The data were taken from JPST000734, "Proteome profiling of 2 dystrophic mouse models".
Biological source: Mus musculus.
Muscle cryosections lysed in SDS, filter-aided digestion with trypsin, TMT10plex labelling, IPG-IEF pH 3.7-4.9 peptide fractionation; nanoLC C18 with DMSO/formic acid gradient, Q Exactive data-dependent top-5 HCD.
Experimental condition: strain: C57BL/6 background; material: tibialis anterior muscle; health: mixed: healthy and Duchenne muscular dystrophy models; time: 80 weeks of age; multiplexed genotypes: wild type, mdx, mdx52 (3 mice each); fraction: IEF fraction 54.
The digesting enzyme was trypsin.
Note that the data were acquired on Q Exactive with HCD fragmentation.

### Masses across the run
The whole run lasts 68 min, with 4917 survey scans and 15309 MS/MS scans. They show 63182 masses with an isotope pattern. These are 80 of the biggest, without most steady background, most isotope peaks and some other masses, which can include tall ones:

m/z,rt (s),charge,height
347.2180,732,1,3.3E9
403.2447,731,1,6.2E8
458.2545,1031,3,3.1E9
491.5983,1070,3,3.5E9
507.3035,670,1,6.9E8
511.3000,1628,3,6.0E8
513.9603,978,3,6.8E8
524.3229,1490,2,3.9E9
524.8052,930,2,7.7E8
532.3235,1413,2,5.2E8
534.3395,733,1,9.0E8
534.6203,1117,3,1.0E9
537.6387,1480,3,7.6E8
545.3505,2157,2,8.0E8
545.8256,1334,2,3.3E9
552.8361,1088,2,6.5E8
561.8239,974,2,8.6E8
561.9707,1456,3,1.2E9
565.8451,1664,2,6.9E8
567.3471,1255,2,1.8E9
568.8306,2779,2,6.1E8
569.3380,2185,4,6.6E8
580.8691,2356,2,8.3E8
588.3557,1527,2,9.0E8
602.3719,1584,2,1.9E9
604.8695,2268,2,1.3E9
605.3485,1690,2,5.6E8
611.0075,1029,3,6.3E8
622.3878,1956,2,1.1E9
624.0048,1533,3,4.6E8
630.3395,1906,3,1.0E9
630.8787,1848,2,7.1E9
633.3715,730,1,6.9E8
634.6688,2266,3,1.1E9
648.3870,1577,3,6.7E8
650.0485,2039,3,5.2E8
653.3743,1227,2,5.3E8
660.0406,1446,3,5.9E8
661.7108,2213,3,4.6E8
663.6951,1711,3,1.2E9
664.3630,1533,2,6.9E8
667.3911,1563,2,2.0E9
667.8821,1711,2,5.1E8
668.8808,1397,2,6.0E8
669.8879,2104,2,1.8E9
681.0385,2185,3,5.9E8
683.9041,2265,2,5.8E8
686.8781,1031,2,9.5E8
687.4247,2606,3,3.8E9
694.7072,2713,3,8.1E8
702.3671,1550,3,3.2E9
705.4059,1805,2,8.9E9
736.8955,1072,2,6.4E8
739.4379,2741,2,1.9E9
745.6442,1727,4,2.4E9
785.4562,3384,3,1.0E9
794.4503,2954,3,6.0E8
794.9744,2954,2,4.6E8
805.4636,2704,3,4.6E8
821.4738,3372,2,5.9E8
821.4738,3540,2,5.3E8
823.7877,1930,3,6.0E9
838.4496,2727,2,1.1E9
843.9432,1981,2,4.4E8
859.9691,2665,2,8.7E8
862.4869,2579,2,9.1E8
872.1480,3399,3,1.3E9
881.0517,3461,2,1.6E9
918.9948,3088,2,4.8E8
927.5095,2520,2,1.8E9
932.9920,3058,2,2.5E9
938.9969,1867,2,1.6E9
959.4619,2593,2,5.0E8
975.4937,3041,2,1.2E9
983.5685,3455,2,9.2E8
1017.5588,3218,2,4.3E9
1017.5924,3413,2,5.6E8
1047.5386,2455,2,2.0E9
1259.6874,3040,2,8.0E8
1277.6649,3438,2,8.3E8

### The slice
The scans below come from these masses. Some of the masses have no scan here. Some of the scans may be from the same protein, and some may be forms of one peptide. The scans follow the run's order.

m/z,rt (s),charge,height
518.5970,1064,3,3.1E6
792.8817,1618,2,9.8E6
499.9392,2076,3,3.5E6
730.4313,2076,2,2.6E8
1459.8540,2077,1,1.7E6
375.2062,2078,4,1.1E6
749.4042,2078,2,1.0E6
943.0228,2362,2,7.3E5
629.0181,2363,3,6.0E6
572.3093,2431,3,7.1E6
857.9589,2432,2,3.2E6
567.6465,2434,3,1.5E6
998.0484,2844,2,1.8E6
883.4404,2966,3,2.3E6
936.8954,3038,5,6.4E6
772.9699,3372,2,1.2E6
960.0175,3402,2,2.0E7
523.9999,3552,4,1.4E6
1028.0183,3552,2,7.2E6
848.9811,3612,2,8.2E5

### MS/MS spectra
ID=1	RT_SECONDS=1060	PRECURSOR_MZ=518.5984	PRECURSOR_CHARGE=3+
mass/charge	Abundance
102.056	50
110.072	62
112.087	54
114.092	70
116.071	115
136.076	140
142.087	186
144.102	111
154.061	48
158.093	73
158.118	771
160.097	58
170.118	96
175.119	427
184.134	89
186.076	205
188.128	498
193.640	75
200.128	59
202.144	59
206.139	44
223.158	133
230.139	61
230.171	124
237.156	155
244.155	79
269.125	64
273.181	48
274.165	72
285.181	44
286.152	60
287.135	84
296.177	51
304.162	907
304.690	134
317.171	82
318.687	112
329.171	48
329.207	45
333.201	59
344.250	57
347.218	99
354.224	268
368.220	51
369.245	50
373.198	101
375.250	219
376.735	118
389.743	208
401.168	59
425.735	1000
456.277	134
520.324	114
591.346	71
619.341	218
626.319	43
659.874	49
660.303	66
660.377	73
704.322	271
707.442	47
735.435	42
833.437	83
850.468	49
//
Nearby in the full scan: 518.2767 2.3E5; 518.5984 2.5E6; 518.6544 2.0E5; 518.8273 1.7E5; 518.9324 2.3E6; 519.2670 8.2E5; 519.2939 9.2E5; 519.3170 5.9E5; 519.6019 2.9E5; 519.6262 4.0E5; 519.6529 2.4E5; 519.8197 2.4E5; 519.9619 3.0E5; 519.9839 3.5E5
Best match: [TMT6plex]-RSYVDPSTDER
P(correct): 0.99
Protein: Plectin (Plec, Q9QXS1)
Matched peaks:
- 175.119: y(1)
- 304.162: y(2)
- 704.322: y(6)
- 193.640: b(1)^2
- 237.156: b(2)^2
- 318.687: b(3)^2
- 735.435: b(4)
- 368.220: b(4)^2
- 850.468: b(5)
- 425.735: b(5)^2
- 158.093: y(1)-17
- 286.152: y(2)-18
- 287.135: y(2)-17
- 456.277: b(2)-17
- 619.341: b(3)-17
- 833.437: b(5)-17
- 707.442: a(4)
- 401.168: internal DPST
- 102.056: Imm-E
- 112.087: Imm-R-17
- 136.076: Imm-Y
- 230.171: cleaved tag

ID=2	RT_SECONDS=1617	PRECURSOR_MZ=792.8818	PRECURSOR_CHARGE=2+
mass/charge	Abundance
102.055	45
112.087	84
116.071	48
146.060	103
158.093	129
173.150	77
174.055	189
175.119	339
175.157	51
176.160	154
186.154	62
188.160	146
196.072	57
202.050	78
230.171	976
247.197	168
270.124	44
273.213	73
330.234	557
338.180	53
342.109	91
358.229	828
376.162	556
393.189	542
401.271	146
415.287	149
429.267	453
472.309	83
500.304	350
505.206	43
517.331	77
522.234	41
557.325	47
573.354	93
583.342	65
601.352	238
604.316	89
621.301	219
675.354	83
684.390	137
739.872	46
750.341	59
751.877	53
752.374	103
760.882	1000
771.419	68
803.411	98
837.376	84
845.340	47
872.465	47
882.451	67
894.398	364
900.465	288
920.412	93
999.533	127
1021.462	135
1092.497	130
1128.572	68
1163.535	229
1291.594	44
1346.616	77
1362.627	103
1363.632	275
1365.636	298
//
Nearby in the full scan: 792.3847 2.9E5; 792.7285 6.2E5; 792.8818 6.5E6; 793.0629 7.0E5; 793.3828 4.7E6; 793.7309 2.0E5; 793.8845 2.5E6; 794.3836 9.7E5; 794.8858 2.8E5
Best match: [TMT6plex]-QAATM[Oxidation]SEVEW[Dioxidation]R
P(correct): 0.90
Protein: Signal recognition particle subunit SRP68 (Srp68, Q8BMA6)
Matched peaks:
- 175.119: y(1)
- 393.189: y(2)
- 522.234: y(3)
- 621.301: y(4)
- 750.341: y(5)
- 837.376: y(6)
- 358.229: b(1)
- 429.267: b(2)
- 500.304: b(3)
- 601.352: b(4)
- 158.093: y(1)-17
- 376.162: y(2)-17
- 505.206: y(3)-17
- 920.412: y(7)-64
- 1021.462: y(8)-64
- 1092.497: y(9)-64
- 1163.535: y(10)-64
- 583.342: b(4)-18
- 684.390: b(5)-64
- 771.419: b(6)-64
- 900.465: b(7)-64
- 999.533: b(8)-64
- 1128.572: b(9)-64
- 330.234: a(1)
- 401.271: a(2)
- 472.309: a(3)
- 573.354: a(4)
- 760.882: precursor-64^2
- 102.055: Imm-E
- 112.087: Imm-R-17
- 230.171: cleaved tag

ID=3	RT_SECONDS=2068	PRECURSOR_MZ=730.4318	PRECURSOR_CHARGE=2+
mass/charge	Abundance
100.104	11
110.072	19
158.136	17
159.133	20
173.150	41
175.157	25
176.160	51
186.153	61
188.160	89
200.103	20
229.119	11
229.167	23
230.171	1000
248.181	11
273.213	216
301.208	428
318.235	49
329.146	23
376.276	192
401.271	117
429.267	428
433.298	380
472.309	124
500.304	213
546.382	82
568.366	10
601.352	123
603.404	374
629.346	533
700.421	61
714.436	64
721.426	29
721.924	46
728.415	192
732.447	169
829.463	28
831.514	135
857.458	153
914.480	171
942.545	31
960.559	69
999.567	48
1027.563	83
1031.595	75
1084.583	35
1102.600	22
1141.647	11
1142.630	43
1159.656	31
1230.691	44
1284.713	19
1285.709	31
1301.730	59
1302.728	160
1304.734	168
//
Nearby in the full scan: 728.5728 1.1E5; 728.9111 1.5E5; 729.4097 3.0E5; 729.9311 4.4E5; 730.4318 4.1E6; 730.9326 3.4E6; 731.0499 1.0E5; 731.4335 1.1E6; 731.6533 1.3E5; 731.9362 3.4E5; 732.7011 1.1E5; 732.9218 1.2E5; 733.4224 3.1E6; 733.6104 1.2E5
Best match: [TMT6plex]-AQAEVEGLGK[TMT6plex]
P(correct): 0.99
Protein: Plectin (Plec, Q9QXS1)
Matched peaks:
- 376.276: y(1)
- 433.298: y(2)
- 546.382: y(3)
- 603.404: y(4)
- 732.447: y(5)
- 831.514: y(6)
- 960.559: y(7)
- 1031.595: y(8)
- 1159.656: y(9)
- 301.208: b(1)
- 429.267: b(2)
- 500.304: b(3)
- 629.346: b(4)
- 728.415: b(5)
- 857.458: b(6)
- 914.480: b(7)
- 1027.563: b(8)
- 1084.583: b(9)
- 714.436: y(5)-18
- 942.545: y(7)-18
- 1141.647: y(9)-18
- 1142.630: y(9)-17
- 273.213: a(1)
- 401.271: a(2)
- 472.309: a(3)
- 601.352: a(4)
- 700.421: a(5)
- 829.463: a(6)
- 999.567: a(8)
- 721.426: precursor-18^2
- 721.924: precursor-17^2
- 200.103: internal QA
- 229.119: internal EV
- 329.146: internal QAE
- 230.171: cleaved tag

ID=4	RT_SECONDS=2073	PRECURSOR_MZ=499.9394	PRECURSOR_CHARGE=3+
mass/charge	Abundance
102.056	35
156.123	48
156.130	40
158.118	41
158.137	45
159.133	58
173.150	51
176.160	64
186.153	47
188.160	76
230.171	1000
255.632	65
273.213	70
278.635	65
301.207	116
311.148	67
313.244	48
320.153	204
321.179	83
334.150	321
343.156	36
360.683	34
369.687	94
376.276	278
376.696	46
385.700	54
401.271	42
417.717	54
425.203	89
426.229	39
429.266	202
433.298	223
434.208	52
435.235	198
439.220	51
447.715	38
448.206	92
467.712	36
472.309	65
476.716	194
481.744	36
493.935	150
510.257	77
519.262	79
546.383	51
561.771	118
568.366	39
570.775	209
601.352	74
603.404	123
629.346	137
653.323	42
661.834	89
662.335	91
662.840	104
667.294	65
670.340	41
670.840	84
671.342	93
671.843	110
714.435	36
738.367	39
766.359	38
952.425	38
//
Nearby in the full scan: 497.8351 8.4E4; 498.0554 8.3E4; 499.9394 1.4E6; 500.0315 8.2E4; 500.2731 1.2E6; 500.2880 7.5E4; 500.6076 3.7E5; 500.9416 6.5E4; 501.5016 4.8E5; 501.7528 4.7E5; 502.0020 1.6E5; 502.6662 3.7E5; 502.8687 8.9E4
Compared with scan 3, the neutral mass is about 37.95 Da heavier. Shared peaks include that scan's b(1), b(2), y(1), y(2), y(3) and y(4). Shifted by that mass: that scan's b(4) to 667.294, b(5) to 766.359, b(7) to 952.425.
Best match: [TMT6plex]-AQAEVEGLGK[TMT6plex] and a calcium ion in place of two protons (+37.947 Da), position not fixed by the fragments
P(correct): 0.90
Protein: Plectin (Plec, Q9QXS1)
Matched peaks:
- 376.276: y(1)
- 433.298: y(2)
- 546.383: y(3)
- 603.404: y(4)
- 301.207: b(1)
- 429.266: b(2)
- 667.294: b(4)
- 766.359: b(5)
- 952.425: b(7)
- 714.435: y(5)-18
- 273.213: a(1)
- 401.271: a(2)
- 472.309: a(3)
- 738.367: a(5)
- 493.935: precursor-18^3
- 102.056: Imm-E
- 230.171: cleaved tag

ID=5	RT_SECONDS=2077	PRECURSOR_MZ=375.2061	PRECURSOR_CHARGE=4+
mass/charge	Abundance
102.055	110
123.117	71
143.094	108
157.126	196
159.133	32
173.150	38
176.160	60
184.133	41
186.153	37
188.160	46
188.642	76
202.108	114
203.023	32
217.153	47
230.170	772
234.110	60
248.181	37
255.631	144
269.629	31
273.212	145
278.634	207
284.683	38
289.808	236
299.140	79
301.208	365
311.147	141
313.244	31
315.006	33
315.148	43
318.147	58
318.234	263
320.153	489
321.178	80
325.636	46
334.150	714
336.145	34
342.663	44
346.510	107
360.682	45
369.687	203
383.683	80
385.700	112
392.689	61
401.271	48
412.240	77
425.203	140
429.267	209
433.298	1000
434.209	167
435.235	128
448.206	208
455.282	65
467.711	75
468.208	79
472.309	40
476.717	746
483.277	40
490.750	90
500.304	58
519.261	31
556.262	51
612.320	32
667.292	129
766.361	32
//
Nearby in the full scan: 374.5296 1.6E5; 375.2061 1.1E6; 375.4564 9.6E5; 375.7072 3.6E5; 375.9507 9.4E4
The same neutral mass as scan 4, in a different charge state and at about the same time. Shared peaks include that scan's b(1), b(2), b(4), b(5) and y(2).
Best match: [TMT6plex]-AQAEVEGLGK[TMT6plex] + a calcium ion in place of two protons (+37.947 Da) (site open)
P(correct): 0.90
Protein: Plectin (Plec, Q9QXS1)
Matched peaks:
- 188.642: y(1)^2
- 433.298: y(2)
- 217.153: y(2)^2
- 301.208: b(1)
- 429.267: b(2)
- 500.304: b(3)
- 667.292: b(4)
- 766.361: b(5)
- 490.750: y(7)-18^2
- 412.240: b(2)-17
- 483.277: b(3)-17
- 273.212: a(1)
- 401.271: a(2)
- 472.309: a(3)
- 102.055: Imm-E
- 230.170: cleaved tag

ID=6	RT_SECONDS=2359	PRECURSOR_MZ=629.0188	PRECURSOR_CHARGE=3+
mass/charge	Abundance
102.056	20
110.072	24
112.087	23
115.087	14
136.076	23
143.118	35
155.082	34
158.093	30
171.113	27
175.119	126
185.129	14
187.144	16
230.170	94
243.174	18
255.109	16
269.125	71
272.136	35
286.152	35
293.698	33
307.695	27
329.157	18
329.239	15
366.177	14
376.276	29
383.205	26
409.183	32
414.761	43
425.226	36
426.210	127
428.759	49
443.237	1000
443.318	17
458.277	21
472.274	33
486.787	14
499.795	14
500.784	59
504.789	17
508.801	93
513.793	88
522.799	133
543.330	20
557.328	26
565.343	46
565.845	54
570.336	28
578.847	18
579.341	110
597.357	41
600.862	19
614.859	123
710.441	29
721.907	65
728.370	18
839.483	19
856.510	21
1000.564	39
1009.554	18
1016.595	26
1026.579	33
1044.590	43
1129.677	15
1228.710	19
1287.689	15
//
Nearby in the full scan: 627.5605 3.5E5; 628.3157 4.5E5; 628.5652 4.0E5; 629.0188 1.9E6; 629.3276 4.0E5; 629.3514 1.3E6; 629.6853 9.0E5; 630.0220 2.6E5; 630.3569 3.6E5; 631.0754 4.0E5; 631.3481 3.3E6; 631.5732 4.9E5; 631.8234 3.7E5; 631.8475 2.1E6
Best match: [TMT6plex]-VRELESTIAVDPGNR
P(correct): 0.99
Protein: D-glutamate cyclase, mitochondrial (Dglucy, Q8BH86)
Matched peaks:
- 175.119: y(1)
- 443.237: y(4)
- 728.370: y(7)
- 329.239: b(1)
- 243.174: b(2)^2
- 307.695: b(3)^2
- 856.510: b(5)
- 428.759: b(5)^2
- 472.274: b(6)^2
- 1044.590: b(7)
- 522.799: b(7)^2
- 579.341: b(8)^2
- 1228.710: b(9)
- 614.859: b(9)^2
- 721.907: b(11)^2
- 158.093: y(1)-17
- 272.136: y(2)-17
- 329.157: y(3)-17
- 425.226: y(4)-18
- 426.210: y(4)-17
- 597.357: b(3)-17
- 710.441: b(4)-17
- 839.483: b(5)-17
- 1026.579: b(7)-18
- 513.793: b(7)-18^2
- 570.336: b(8)-18^2
- 1016.595: a(7)
- 143.118: internal AV-28
- 155.082: internal PG
- 171.113: internal AV
- 185.129: internal IA
- 269.125: internal PGN
- 286.152: internal RE
- 102.056: Imm-E
- 112.087: Imm-R-17
- 230.170: cleaved tag

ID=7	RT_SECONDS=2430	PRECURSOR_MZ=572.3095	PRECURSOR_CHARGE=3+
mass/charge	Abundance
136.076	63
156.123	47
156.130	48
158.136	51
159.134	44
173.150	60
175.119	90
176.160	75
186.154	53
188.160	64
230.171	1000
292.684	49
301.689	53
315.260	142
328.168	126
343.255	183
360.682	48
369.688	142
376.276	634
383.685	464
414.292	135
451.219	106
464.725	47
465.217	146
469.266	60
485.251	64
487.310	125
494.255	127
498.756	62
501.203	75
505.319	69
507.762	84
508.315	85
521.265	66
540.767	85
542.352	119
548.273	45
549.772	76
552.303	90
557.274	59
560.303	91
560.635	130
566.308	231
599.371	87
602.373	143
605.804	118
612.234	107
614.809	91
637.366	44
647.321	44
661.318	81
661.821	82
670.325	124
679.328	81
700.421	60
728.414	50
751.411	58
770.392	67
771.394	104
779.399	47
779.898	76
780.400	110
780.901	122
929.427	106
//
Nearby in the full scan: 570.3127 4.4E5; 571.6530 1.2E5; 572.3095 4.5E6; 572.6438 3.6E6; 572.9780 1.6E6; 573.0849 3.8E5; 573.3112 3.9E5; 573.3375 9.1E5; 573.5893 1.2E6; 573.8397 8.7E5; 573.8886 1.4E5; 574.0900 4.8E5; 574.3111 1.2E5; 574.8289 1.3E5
Best match: unidentified

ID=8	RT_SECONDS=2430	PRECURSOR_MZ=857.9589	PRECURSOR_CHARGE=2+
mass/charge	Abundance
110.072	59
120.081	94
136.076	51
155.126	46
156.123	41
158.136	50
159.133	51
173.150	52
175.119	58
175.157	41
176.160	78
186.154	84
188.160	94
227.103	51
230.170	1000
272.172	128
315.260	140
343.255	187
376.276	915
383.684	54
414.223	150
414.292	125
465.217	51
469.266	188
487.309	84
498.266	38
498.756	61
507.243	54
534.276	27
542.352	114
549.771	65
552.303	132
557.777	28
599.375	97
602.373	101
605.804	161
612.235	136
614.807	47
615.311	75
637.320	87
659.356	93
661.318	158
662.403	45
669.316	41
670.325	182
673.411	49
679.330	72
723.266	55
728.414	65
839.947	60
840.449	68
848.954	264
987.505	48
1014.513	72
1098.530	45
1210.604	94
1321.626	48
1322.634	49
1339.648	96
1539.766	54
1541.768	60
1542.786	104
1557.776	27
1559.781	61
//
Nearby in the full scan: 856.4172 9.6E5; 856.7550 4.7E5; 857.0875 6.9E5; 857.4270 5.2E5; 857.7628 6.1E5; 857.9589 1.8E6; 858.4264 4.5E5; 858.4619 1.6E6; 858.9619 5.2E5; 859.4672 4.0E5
Best match: no confident match

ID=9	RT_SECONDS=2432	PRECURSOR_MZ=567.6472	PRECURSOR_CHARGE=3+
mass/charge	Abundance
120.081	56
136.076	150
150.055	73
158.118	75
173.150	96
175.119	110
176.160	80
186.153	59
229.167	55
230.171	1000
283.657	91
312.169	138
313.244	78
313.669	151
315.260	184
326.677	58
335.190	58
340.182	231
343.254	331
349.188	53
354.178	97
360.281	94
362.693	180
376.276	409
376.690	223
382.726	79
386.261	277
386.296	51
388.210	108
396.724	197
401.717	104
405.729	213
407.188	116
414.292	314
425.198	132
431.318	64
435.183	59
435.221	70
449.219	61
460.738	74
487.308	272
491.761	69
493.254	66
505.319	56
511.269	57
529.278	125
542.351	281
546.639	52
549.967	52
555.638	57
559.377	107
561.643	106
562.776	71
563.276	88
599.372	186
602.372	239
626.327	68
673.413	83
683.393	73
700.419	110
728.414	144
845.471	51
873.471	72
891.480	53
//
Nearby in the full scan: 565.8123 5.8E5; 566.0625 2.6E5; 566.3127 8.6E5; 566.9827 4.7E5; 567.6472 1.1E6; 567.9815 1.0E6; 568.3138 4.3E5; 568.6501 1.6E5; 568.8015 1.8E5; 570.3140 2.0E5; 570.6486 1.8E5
Best match: [TMT6plex]-LAQGEYIAPEK[TMT6plex] with an aluminium ion in place of three protons (+23.958 Da) (unlocalised)
P(correct): 0.90
Protein: Long-chain-fatty-acid--CoA ligase 1 (Acsl1, P41216) (or a close relative)
Matched peaks:
- 376.276: y(1)
- 529.278: y(2)
- 626.327: y(3)
- 313.669: y(3)^2
- 349.188: y(4)^2
- 405.729: y(5)^2
- 343.254: b(1)
- 414.292: b(2)
- 542.351: b(3)
- 599.372: b(4)
- 728.414: b(5)
- 891.480: b(6)
- 511.269: y(2)-18
- 340.182: y(4)-18^2
- 396.724: y(5)-18^2
- 873.471: b(6)-18
- 315.260: a(1)
- 386.296: a(2)
- 700.419: a(5)
- 561.643: precursor-18^3
- 435.183: internal IAPE[Cation:Al]
- 136.076: Imm-Y
- 230.171: cleaved tag

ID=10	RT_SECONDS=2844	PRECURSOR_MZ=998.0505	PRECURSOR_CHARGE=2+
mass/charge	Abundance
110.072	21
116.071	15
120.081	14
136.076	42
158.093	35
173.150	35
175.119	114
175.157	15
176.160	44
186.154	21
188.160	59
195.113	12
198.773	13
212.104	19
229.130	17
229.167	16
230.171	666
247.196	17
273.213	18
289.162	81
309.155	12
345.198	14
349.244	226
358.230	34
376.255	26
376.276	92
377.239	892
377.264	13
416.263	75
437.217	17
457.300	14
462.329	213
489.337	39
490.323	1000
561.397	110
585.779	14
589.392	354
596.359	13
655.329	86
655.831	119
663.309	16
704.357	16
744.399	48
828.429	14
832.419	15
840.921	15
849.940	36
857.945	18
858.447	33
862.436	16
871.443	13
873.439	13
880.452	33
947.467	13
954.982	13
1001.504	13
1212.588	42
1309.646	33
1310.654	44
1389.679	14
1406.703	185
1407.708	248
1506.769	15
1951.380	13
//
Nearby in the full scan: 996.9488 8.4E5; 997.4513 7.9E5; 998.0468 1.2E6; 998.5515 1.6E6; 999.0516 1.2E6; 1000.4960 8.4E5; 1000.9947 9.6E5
Best match: [TMT6plex]-FLVPPPNQEAQEAVAR
P(correct): 0.99
Protein: Plectin (Plec, Q9QXS1)
Matched peaks:
- 175.119: y(1)
- 416.263: y(4)
- 744.399: y(7)
- 873.439: y(8)
- 1001.504: y(9)
- 1212.588: y(11)
- 1309.646: y(12)
- 655.329: y(12)^2
- 1406.703: y(13)
- 377.239: b(1)
- 490.323: b(2)
- 589.392: b(3)
- 158.093: y(1)-17
- 229.130: y(2)-17
- 1389.679: y(13)-17
- 349.244: a(1)
- 462.329: a(2)
- 561.397: a(3)
- 195.113: internal PP
- 212.104: internal PN
- 309.155: internal PPN
- 437.217: internal PPNQ
- 663.309: internal PPPNQE
- 120.081: Imm-F
- 230.171: cleaved tag
- 655.831: y(12)^2+i
- 1310.654: y(12)+i
- 1407.708: y(13)+i

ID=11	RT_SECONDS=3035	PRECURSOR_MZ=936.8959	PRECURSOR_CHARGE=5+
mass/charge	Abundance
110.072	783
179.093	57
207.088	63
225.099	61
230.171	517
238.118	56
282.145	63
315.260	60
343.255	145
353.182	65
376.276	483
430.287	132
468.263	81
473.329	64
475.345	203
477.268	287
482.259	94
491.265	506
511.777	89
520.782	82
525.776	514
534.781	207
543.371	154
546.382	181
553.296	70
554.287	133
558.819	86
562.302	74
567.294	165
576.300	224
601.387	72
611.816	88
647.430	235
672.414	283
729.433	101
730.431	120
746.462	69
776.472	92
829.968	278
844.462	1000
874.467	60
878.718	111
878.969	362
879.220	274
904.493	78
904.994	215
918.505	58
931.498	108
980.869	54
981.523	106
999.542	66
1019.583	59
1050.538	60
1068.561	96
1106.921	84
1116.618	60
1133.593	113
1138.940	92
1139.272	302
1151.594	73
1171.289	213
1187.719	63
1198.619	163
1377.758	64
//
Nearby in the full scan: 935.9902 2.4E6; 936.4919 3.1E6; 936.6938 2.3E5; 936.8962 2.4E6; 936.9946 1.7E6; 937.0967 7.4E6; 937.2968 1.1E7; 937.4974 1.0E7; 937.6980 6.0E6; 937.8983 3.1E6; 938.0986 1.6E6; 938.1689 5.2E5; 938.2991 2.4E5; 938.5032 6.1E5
Best match: [TMT6plex]-LSLEGDHSTPPSAYGSVK[TMT6plex]PYTNFDAERDALNIETAVK[TMT6plex]
P(correct): 0.99
Protein: Annexin A2 (Anxa2, P07356)
Matched peaks:
- 376.276: y(1)
- 475.345: y(2)
- 546.382: y(3)
- 647.430: y(4)
- 776.472: y(5)
- 1187.719: y(9)
- 829.968: y(13)^2
- 1198.619: y(19)^2
- 918.505: y(20)^3
- 999.542: y(23)^3
- 1138.940: y(27)^3
- 1171.289: y(28)^3
- 343.255: b(1)
- 430.287: b(2)
- 543.371: b(3)
- 672.414: b(4)
- 729.433: b(5)
- 844.462: b(6)
- 981.523: b(7)
- 491.265: b(7)^2
- 1068.561: b(8)
- 534.781: b(8)^2
- 878.969: y(14)-17^2
- 482.259: b(7)-18^2
- 1050.538: b(8)-18
- 525.776: b(8)-18^2
- 1151.594: b(9)-18
- 576.300: b(9)-18^2
- 315.260: a(1)
- 207.088: internal HS-18
- 225.099: internal HS
- 282.145: internal PPS
- 353.182: internal PPSA
- 601.387: internal GSVK[TMT6plex]
- 110.072: Imm-H
- 230.171: cleaved tag
- 1139.272: y(27)^3+i

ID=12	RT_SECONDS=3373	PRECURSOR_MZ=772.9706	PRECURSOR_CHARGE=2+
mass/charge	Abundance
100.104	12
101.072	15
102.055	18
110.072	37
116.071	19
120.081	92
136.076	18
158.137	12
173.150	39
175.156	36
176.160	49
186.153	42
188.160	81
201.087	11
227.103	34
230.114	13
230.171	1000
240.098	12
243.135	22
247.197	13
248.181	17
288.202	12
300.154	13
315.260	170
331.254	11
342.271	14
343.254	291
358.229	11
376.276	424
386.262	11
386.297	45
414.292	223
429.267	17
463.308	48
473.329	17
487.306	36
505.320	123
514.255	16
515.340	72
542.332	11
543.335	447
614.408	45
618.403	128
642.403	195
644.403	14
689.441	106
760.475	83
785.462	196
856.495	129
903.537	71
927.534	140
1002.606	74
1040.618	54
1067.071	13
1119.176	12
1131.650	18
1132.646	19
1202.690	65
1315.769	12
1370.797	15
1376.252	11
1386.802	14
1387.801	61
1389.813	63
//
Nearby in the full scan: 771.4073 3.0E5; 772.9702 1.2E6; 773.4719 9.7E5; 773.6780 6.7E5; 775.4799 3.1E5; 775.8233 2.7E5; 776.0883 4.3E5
Best match: [TMT6plex]-LAEVE[Methyl]AALEK[TMT6plex]
P(correct): 0.90
Protein: Plectin (Plec, Q9QXS1)
Matched peaks:
- 376.276: y(1)
- 505.320: y(2)
- 618.403: y(3)
- 689.441: y(4)
- 760.475: y(5)
- 903.537: y(6)
- 1002.606: y(7)
- 1131.650: y(8)
- 1202.690: y(9)
- 343.254: b(1)
- 414.292: b(2)
- 543.335: b(3)
- 642.403: b(4)
- 785.462: b(5)
- 856.495: b(6)
- 927.534: b(7)
- 1040.618: b(8)
- 487.306: y(2)-18
- 315.260: a(1)
- 386.297: a(2)
- 515.340: a(3)
- 614.408: a(4)
- 201.087: internal AE
- 243.135: internal VE[Methyl]
- 300.154: internal AEV
- 102.055: Imm-E
- 230.171: cleaved tag
- 1132.646: y(8)+i

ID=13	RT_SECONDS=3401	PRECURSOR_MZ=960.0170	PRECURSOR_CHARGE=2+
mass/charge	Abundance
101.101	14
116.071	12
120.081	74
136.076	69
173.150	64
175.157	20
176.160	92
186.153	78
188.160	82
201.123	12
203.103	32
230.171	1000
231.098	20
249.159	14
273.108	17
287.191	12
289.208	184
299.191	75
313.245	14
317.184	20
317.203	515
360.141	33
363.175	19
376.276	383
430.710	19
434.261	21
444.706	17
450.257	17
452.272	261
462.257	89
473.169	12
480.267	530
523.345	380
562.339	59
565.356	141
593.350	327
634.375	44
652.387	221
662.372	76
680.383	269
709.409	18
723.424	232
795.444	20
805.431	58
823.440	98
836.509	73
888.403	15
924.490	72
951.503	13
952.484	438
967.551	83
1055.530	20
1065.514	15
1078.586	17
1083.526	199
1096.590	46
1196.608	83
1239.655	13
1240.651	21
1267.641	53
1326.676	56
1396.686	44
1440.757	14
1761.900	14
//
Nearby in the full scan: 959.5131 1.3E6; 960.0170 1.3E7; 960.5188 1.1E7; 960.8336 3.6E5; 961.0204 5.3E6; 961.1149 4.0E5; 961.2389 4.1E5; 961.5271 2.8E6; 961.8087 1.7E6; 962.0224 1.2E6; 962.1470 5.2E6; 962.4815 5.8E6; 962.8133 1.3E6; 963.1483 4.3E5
Best match: [TMT6plex]-SYLSE[Methyl]EMIAEFK[TMT6plex]
P(correct): 0.90
Protein: Troponin C, skeletal muscle (Tnnc2, P20801)
Matched peaks:
- 376.276: y(1)
- 523.345: y(2)
- 652.387: y(3)
- 723.424: y(4)
- 836.509: y(5)
- 967.551: y(6)
- 1096.590: y(7)
- 1239.655: y(8)
- 1326.676: y(9)
- 317.203: b(1)
- 480.267: b(2)
- 593.350: b(3)
- 680.383: b(4)
- 823.440: b(5)
- 952.484: b(6)
- 1083.526: b(7)
- 1196.608: b(8)
- 1267.641: b(9)
- 1396.686: b(10)
- 634.375: y(3)-18
- 1078.586: y(7)-18
- 462.257: b(2)-18
- 662.372: b(4)-18
- 805.431: b(5)-18
- 1065.514: b(7)-18
- 289.208: a(1)
- 452.272: a(2)
- 565.356: a(3)
- 795.444: a(5)
- 924.490: a(6)
- 1055.530: a(7)
- 951.503: precursor-17^2
- 201.123: internal LS
- 203.103: internal SE[Methyl]-28
- 231.098: internal SE[Methyl]
- 273.108: internal E[Methyl]E
- 360.141: internal SE[Methyl]E
- 120.081: Imm-F
- 136.076: Imm-Y
- 230.171: cleaved tag

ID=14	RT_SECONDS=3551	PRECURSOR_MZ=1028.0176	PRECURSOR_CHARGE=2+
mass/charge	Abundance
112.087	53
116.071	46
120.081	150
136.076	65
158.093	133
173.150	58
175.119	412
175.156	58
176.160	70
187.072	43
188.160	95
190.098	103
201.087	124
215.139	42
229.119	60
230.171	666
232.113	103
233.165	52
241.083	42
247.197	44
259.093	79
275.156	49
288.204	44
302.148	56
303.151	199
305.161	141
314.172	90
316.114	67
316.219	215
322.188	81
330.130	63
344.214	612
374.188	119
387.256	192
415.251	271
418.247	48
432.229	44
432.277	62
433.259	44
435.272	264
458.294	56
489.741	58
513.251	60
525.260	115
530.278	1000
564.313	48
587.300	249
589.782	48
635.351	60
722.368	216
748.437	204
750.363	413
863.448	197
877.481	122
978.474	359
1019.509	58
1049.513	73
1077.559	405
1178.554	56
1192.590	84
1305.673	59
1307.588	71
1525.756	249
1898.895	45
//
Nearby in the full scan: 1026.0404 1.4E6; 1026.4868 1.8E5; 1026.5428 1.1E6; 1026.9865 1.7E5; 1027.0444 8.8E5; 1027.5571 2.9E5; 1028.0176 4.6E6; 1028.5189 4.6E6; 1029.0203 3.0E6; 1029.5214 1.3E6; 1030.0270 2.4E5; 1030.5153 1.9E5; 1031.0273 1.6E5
Best match: [TMT6plex]-NADGYIDAEELAEIFR
P(correct): 0.99
Protein: Troponin C, skeletal muscle (Tnnc2, P20801)
Matched peaks:
- 175.119: y(1)
- 322.188: y(2)
- 435.272: y(3)
- 564.313: y(4)
- 635.351: y(5)
- 748.437: y(6)
- 877.481: y(7)
- 1077.559: y(9)
- 1192.590: y(10)
- 1305.673: y(11)
- 1525.756: y(13)
- 344.214: b(1)
- 415.251: b(2)
- 530.278: b(3)
- 587.300: b(4)
- 750.363: b(5)
- 863.448: b(6)
- 978.474: b(7)
- 1049.513: b(8)
- 1178.554: b(9)
- 1307.588: b(10)
- 158.093: y(1)-17
- 305.161: y(2)-17
- 418.247: y(3)-17
- 513.251: b(3)-17
- 316.219: a(1)
- 387.256: a(2)
- 722.368: a(5)
- 1019.509: precursor-17^2
- 187.072: internal AD
- 201.087: internal AE
- 229.119: internal ID
- 241.083: internal EE-18
- 259.093: internal EE
- 314.172: internal ELA
- 316.114: internal DAE
- 330.130: internal AEE
- 112.087: Imm-R-17
- 120.081: Imm-F
- 136.076: Imm-Y
- 230.171: cleaved tag

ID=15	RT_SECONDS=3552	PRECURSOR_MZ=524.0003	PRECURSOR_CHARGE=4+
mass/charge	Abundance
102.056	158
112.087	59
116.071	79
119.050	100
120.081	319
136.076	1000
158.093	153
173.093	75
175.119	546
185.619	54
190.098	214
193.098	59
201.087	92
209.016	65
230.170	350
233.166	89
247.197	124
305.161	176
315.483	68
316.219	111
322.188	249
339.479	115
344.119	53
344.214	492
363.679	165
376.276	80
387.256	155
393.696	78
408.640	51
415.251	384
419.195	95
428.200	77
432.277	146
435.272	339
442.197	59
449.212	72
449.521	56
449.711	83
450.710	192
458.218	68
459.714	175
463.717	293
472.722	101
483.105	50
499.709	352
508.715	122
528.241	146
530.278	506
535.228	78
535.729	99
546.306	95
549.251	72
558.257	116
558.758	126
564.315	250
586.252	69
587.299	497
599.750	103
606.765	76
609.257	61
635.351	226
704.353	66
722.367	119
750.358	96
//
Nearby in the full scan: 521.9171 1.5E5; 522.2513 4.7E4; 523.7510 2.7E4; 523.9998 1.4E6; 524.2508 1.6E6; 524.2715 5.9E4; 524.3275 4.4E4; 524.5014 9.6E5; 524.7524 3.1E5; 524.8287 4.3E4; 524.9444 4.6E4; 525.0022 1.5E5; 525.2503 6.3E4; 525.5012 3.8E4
Against scan 14, the neutral mass is about 37.95 Da heavier. Recurring here: that scan's b(3), b(4), b(5), y(1), y(2), y(3), y(4) and y(5).
Best match: [TMT6plex]-NADGYIDAEELAEIFR + a calcium ion in place of two protons (+37.947 Da) (site open)
P(correct): 0.90
Protein: Troponin C, skeletal muscle (Tnnc2, P20801)
Matched peaks:
- 175.119: y(1)
- 322.188: y(2)
- 435.272: y(3)
- 564.315: y(4)
- 635.351: y(5)
- 458.218: y(7)^2
- 558.257: y(9)^2
- 344.214: b(1)
- 415.251: b(2)
- 530.278: b(3)
- 587.299: b(4)
- 750.358: b(5)
- 158.093: y(1)-17
- 305.161: y(2)-17
- 546.306: y(4)-18
- 449.212: y(7)-18^2
- 549.251: y(9)-18^2
- 606.765: y(10)-18^2
- 316.219: a(1)
- 387.256: a(2)
- 722.367: a(5)
- 173.093: internal AE-28
- 201.087: internal AE
- 483.105: internal DAEE[Cation:Ca]
- 102.056: Imm-E
- 112.087: Imm-R-17
- 120.081: Imm-F
- 136.076: Imm-Y
- 230.170: cleaved tag
- 449.711: y(7)-18^2+i
- 558.758: y(9)^2+i

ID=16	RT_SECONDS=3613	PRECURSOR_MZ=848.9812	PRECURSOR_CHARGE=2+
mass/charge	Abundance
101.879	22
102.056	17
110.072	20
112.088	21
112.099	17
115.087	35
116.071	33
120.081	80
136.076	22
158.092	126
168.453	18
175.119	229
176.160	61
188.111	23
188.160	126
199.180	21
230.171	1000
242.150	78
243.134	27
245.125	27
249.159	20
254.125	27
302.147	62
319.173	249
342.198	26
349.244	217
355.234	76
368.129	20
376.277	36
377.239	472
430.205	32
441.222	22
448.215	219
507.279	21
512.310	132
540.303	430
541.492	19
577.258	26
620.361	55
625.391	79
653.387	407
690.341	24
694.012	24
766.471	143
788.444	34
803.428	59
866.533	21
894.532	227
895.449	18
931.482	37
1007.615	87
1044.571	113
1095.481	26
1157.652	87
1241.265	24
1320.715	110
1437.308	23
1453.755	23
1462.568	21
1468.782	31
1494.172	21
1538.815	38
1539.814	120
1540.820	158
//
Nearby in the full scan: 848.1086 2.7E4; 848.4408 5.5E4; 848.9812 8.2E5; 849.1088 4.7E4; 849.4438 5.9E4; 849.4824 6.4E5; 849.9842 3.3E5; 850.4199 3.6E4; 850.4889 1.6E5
Best match: [TMT6plex]-FYIIQLLEEGSR
P(correct): 0.99
Protein: Protein mono-ADP-ribosyltransferase PARP3 (Parp3, Q3ULW8)
Matched peaks:
- 175.119: y(1)
- 319.173: y(3)
- 448.215: y(4)
- 577.258: y(5)
- 690.341: y(6)
- 803.428: y(7)
- 931.482: y(8)
- 1044.571: y(9)
- 1157.652: y(10)
- 1320.715: y(11)
- 377.239: b(1)
- 540.303: b(2)
- 653.387: b(3)
- 766.471: b(4)
- 894.532: b(5)
- 1007.615: b(6)
- 158.092: y(1)-17
- 245.125: y(2)-17
- 302.147: y(3)-17
- 430.205: y(4)-18
- 349.244: a(1)
- 512.310: a(2)
- 625.391: a(3)
- 866.533: a(5)
- 242.150: internal IQ
- 243.134: internal LE
- 355.234: internal IIQ
- 102.056: Imm-E
- 112.088: Imm-R-17
- 120.081: Imm-F
- 136.076: Imm-Y
- 230.171: cleaved tag

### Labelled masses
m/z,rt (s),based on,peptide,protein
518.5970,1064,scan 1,[TMT6plex]-RSYVDPSTDER,Plec
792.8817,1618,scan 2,[TMT6plex]-QAATM[Oxidation]SEVEW[Dioxidation]R,Srp68
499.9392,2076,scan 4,[TMT6plex]-AQAEVEGLGK[TMT6plex] with a calcium ion in place of two protons (+37.947 Da) (unlocalised),Plec
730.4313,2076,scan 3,[TMT6plex]-AQAEVEGLGK[TMT6plex],Plec
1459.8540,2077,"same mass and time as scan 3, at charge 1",[TMT6plex]-AQAEVEGLGK[TMT6plex],Plec
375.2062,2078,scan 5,[TMT6plex]-AQAEVEGLGK[TMT6plex] with a calcium ion in place of two protons (+37.947 Da); the site is not settled,Plec
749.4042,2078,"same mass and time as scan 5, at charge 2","[TMT6plex]-AQAEVEGLGK[TMT6plex] and a calcium ion in place of two protons (+37.947 Da), position not fixed by the fragments",Plec
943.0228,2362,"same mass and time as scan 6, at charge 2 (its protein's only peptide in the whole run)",[TMT6plex]-VRELESTIAVDPGNR,Dglucy (rests on one peptide)
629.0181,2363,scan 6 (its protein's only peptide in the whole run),[TMT6plex]-VRELESTIAVDPGNR,Dglucy (rests on one peptide)
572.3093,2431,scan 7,unlabelled,-
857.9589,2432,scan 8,unlabelled,-
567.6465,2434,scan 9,"[TMT6plex]-LAQGEYIAPEK[TMT6plex] plus an aluminium ion in place of three protons (+23.958 Da), site not determined",Acsl1 (or a close relative)
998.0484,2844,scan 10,[TMT6plex]-FLVPPPNQEAQEAVAR,Plec
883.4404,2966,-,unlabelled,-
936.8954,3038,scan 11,[TMT6plex]-LSLEGDHSTPPSAYGSVK[TMT6plex]PYTNFDAERDALNIETAVK[TMT6plex],Anxa2
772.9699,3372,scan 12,[TMT6plex]-LAEVE[Methyl]AALEK[TMT6plex],Plec
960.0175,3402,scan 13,[TMT6plex]-SYLSE[Methyl]EMIAEFK[TMT6plex],Tnnc2
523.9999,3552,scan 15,"[TMT6plex]-NADGYIDAEELAEIFR and a calcium ion in place of two protons (+37.947 Da), position not fixed by the fragments",Tnnc2
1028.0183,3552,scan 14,[TMT6plex]-NADGYIDAEELAEIFR,Tnnc2
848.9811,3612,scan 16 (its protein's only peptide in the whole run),[TMT6plex]-FYIIQLLEEGSR,Parp3 (rests on one peptide)

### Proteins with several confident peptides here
- Scans 1, 3, 4, 5, 10 and 12: 4 peptides of Plectin (Plec, Q9QXS1). These scans cover residues 1001-1016, 1174-1183, 1507-1516 and 3988-3998 of its 4691 residues.
- Scans 13, 14 and 15: 2 peptides of Troponin C, skeletal muscle (Tnnc2, P20801). These scans cover residues 10-21 and 106-121 of its 160 residues.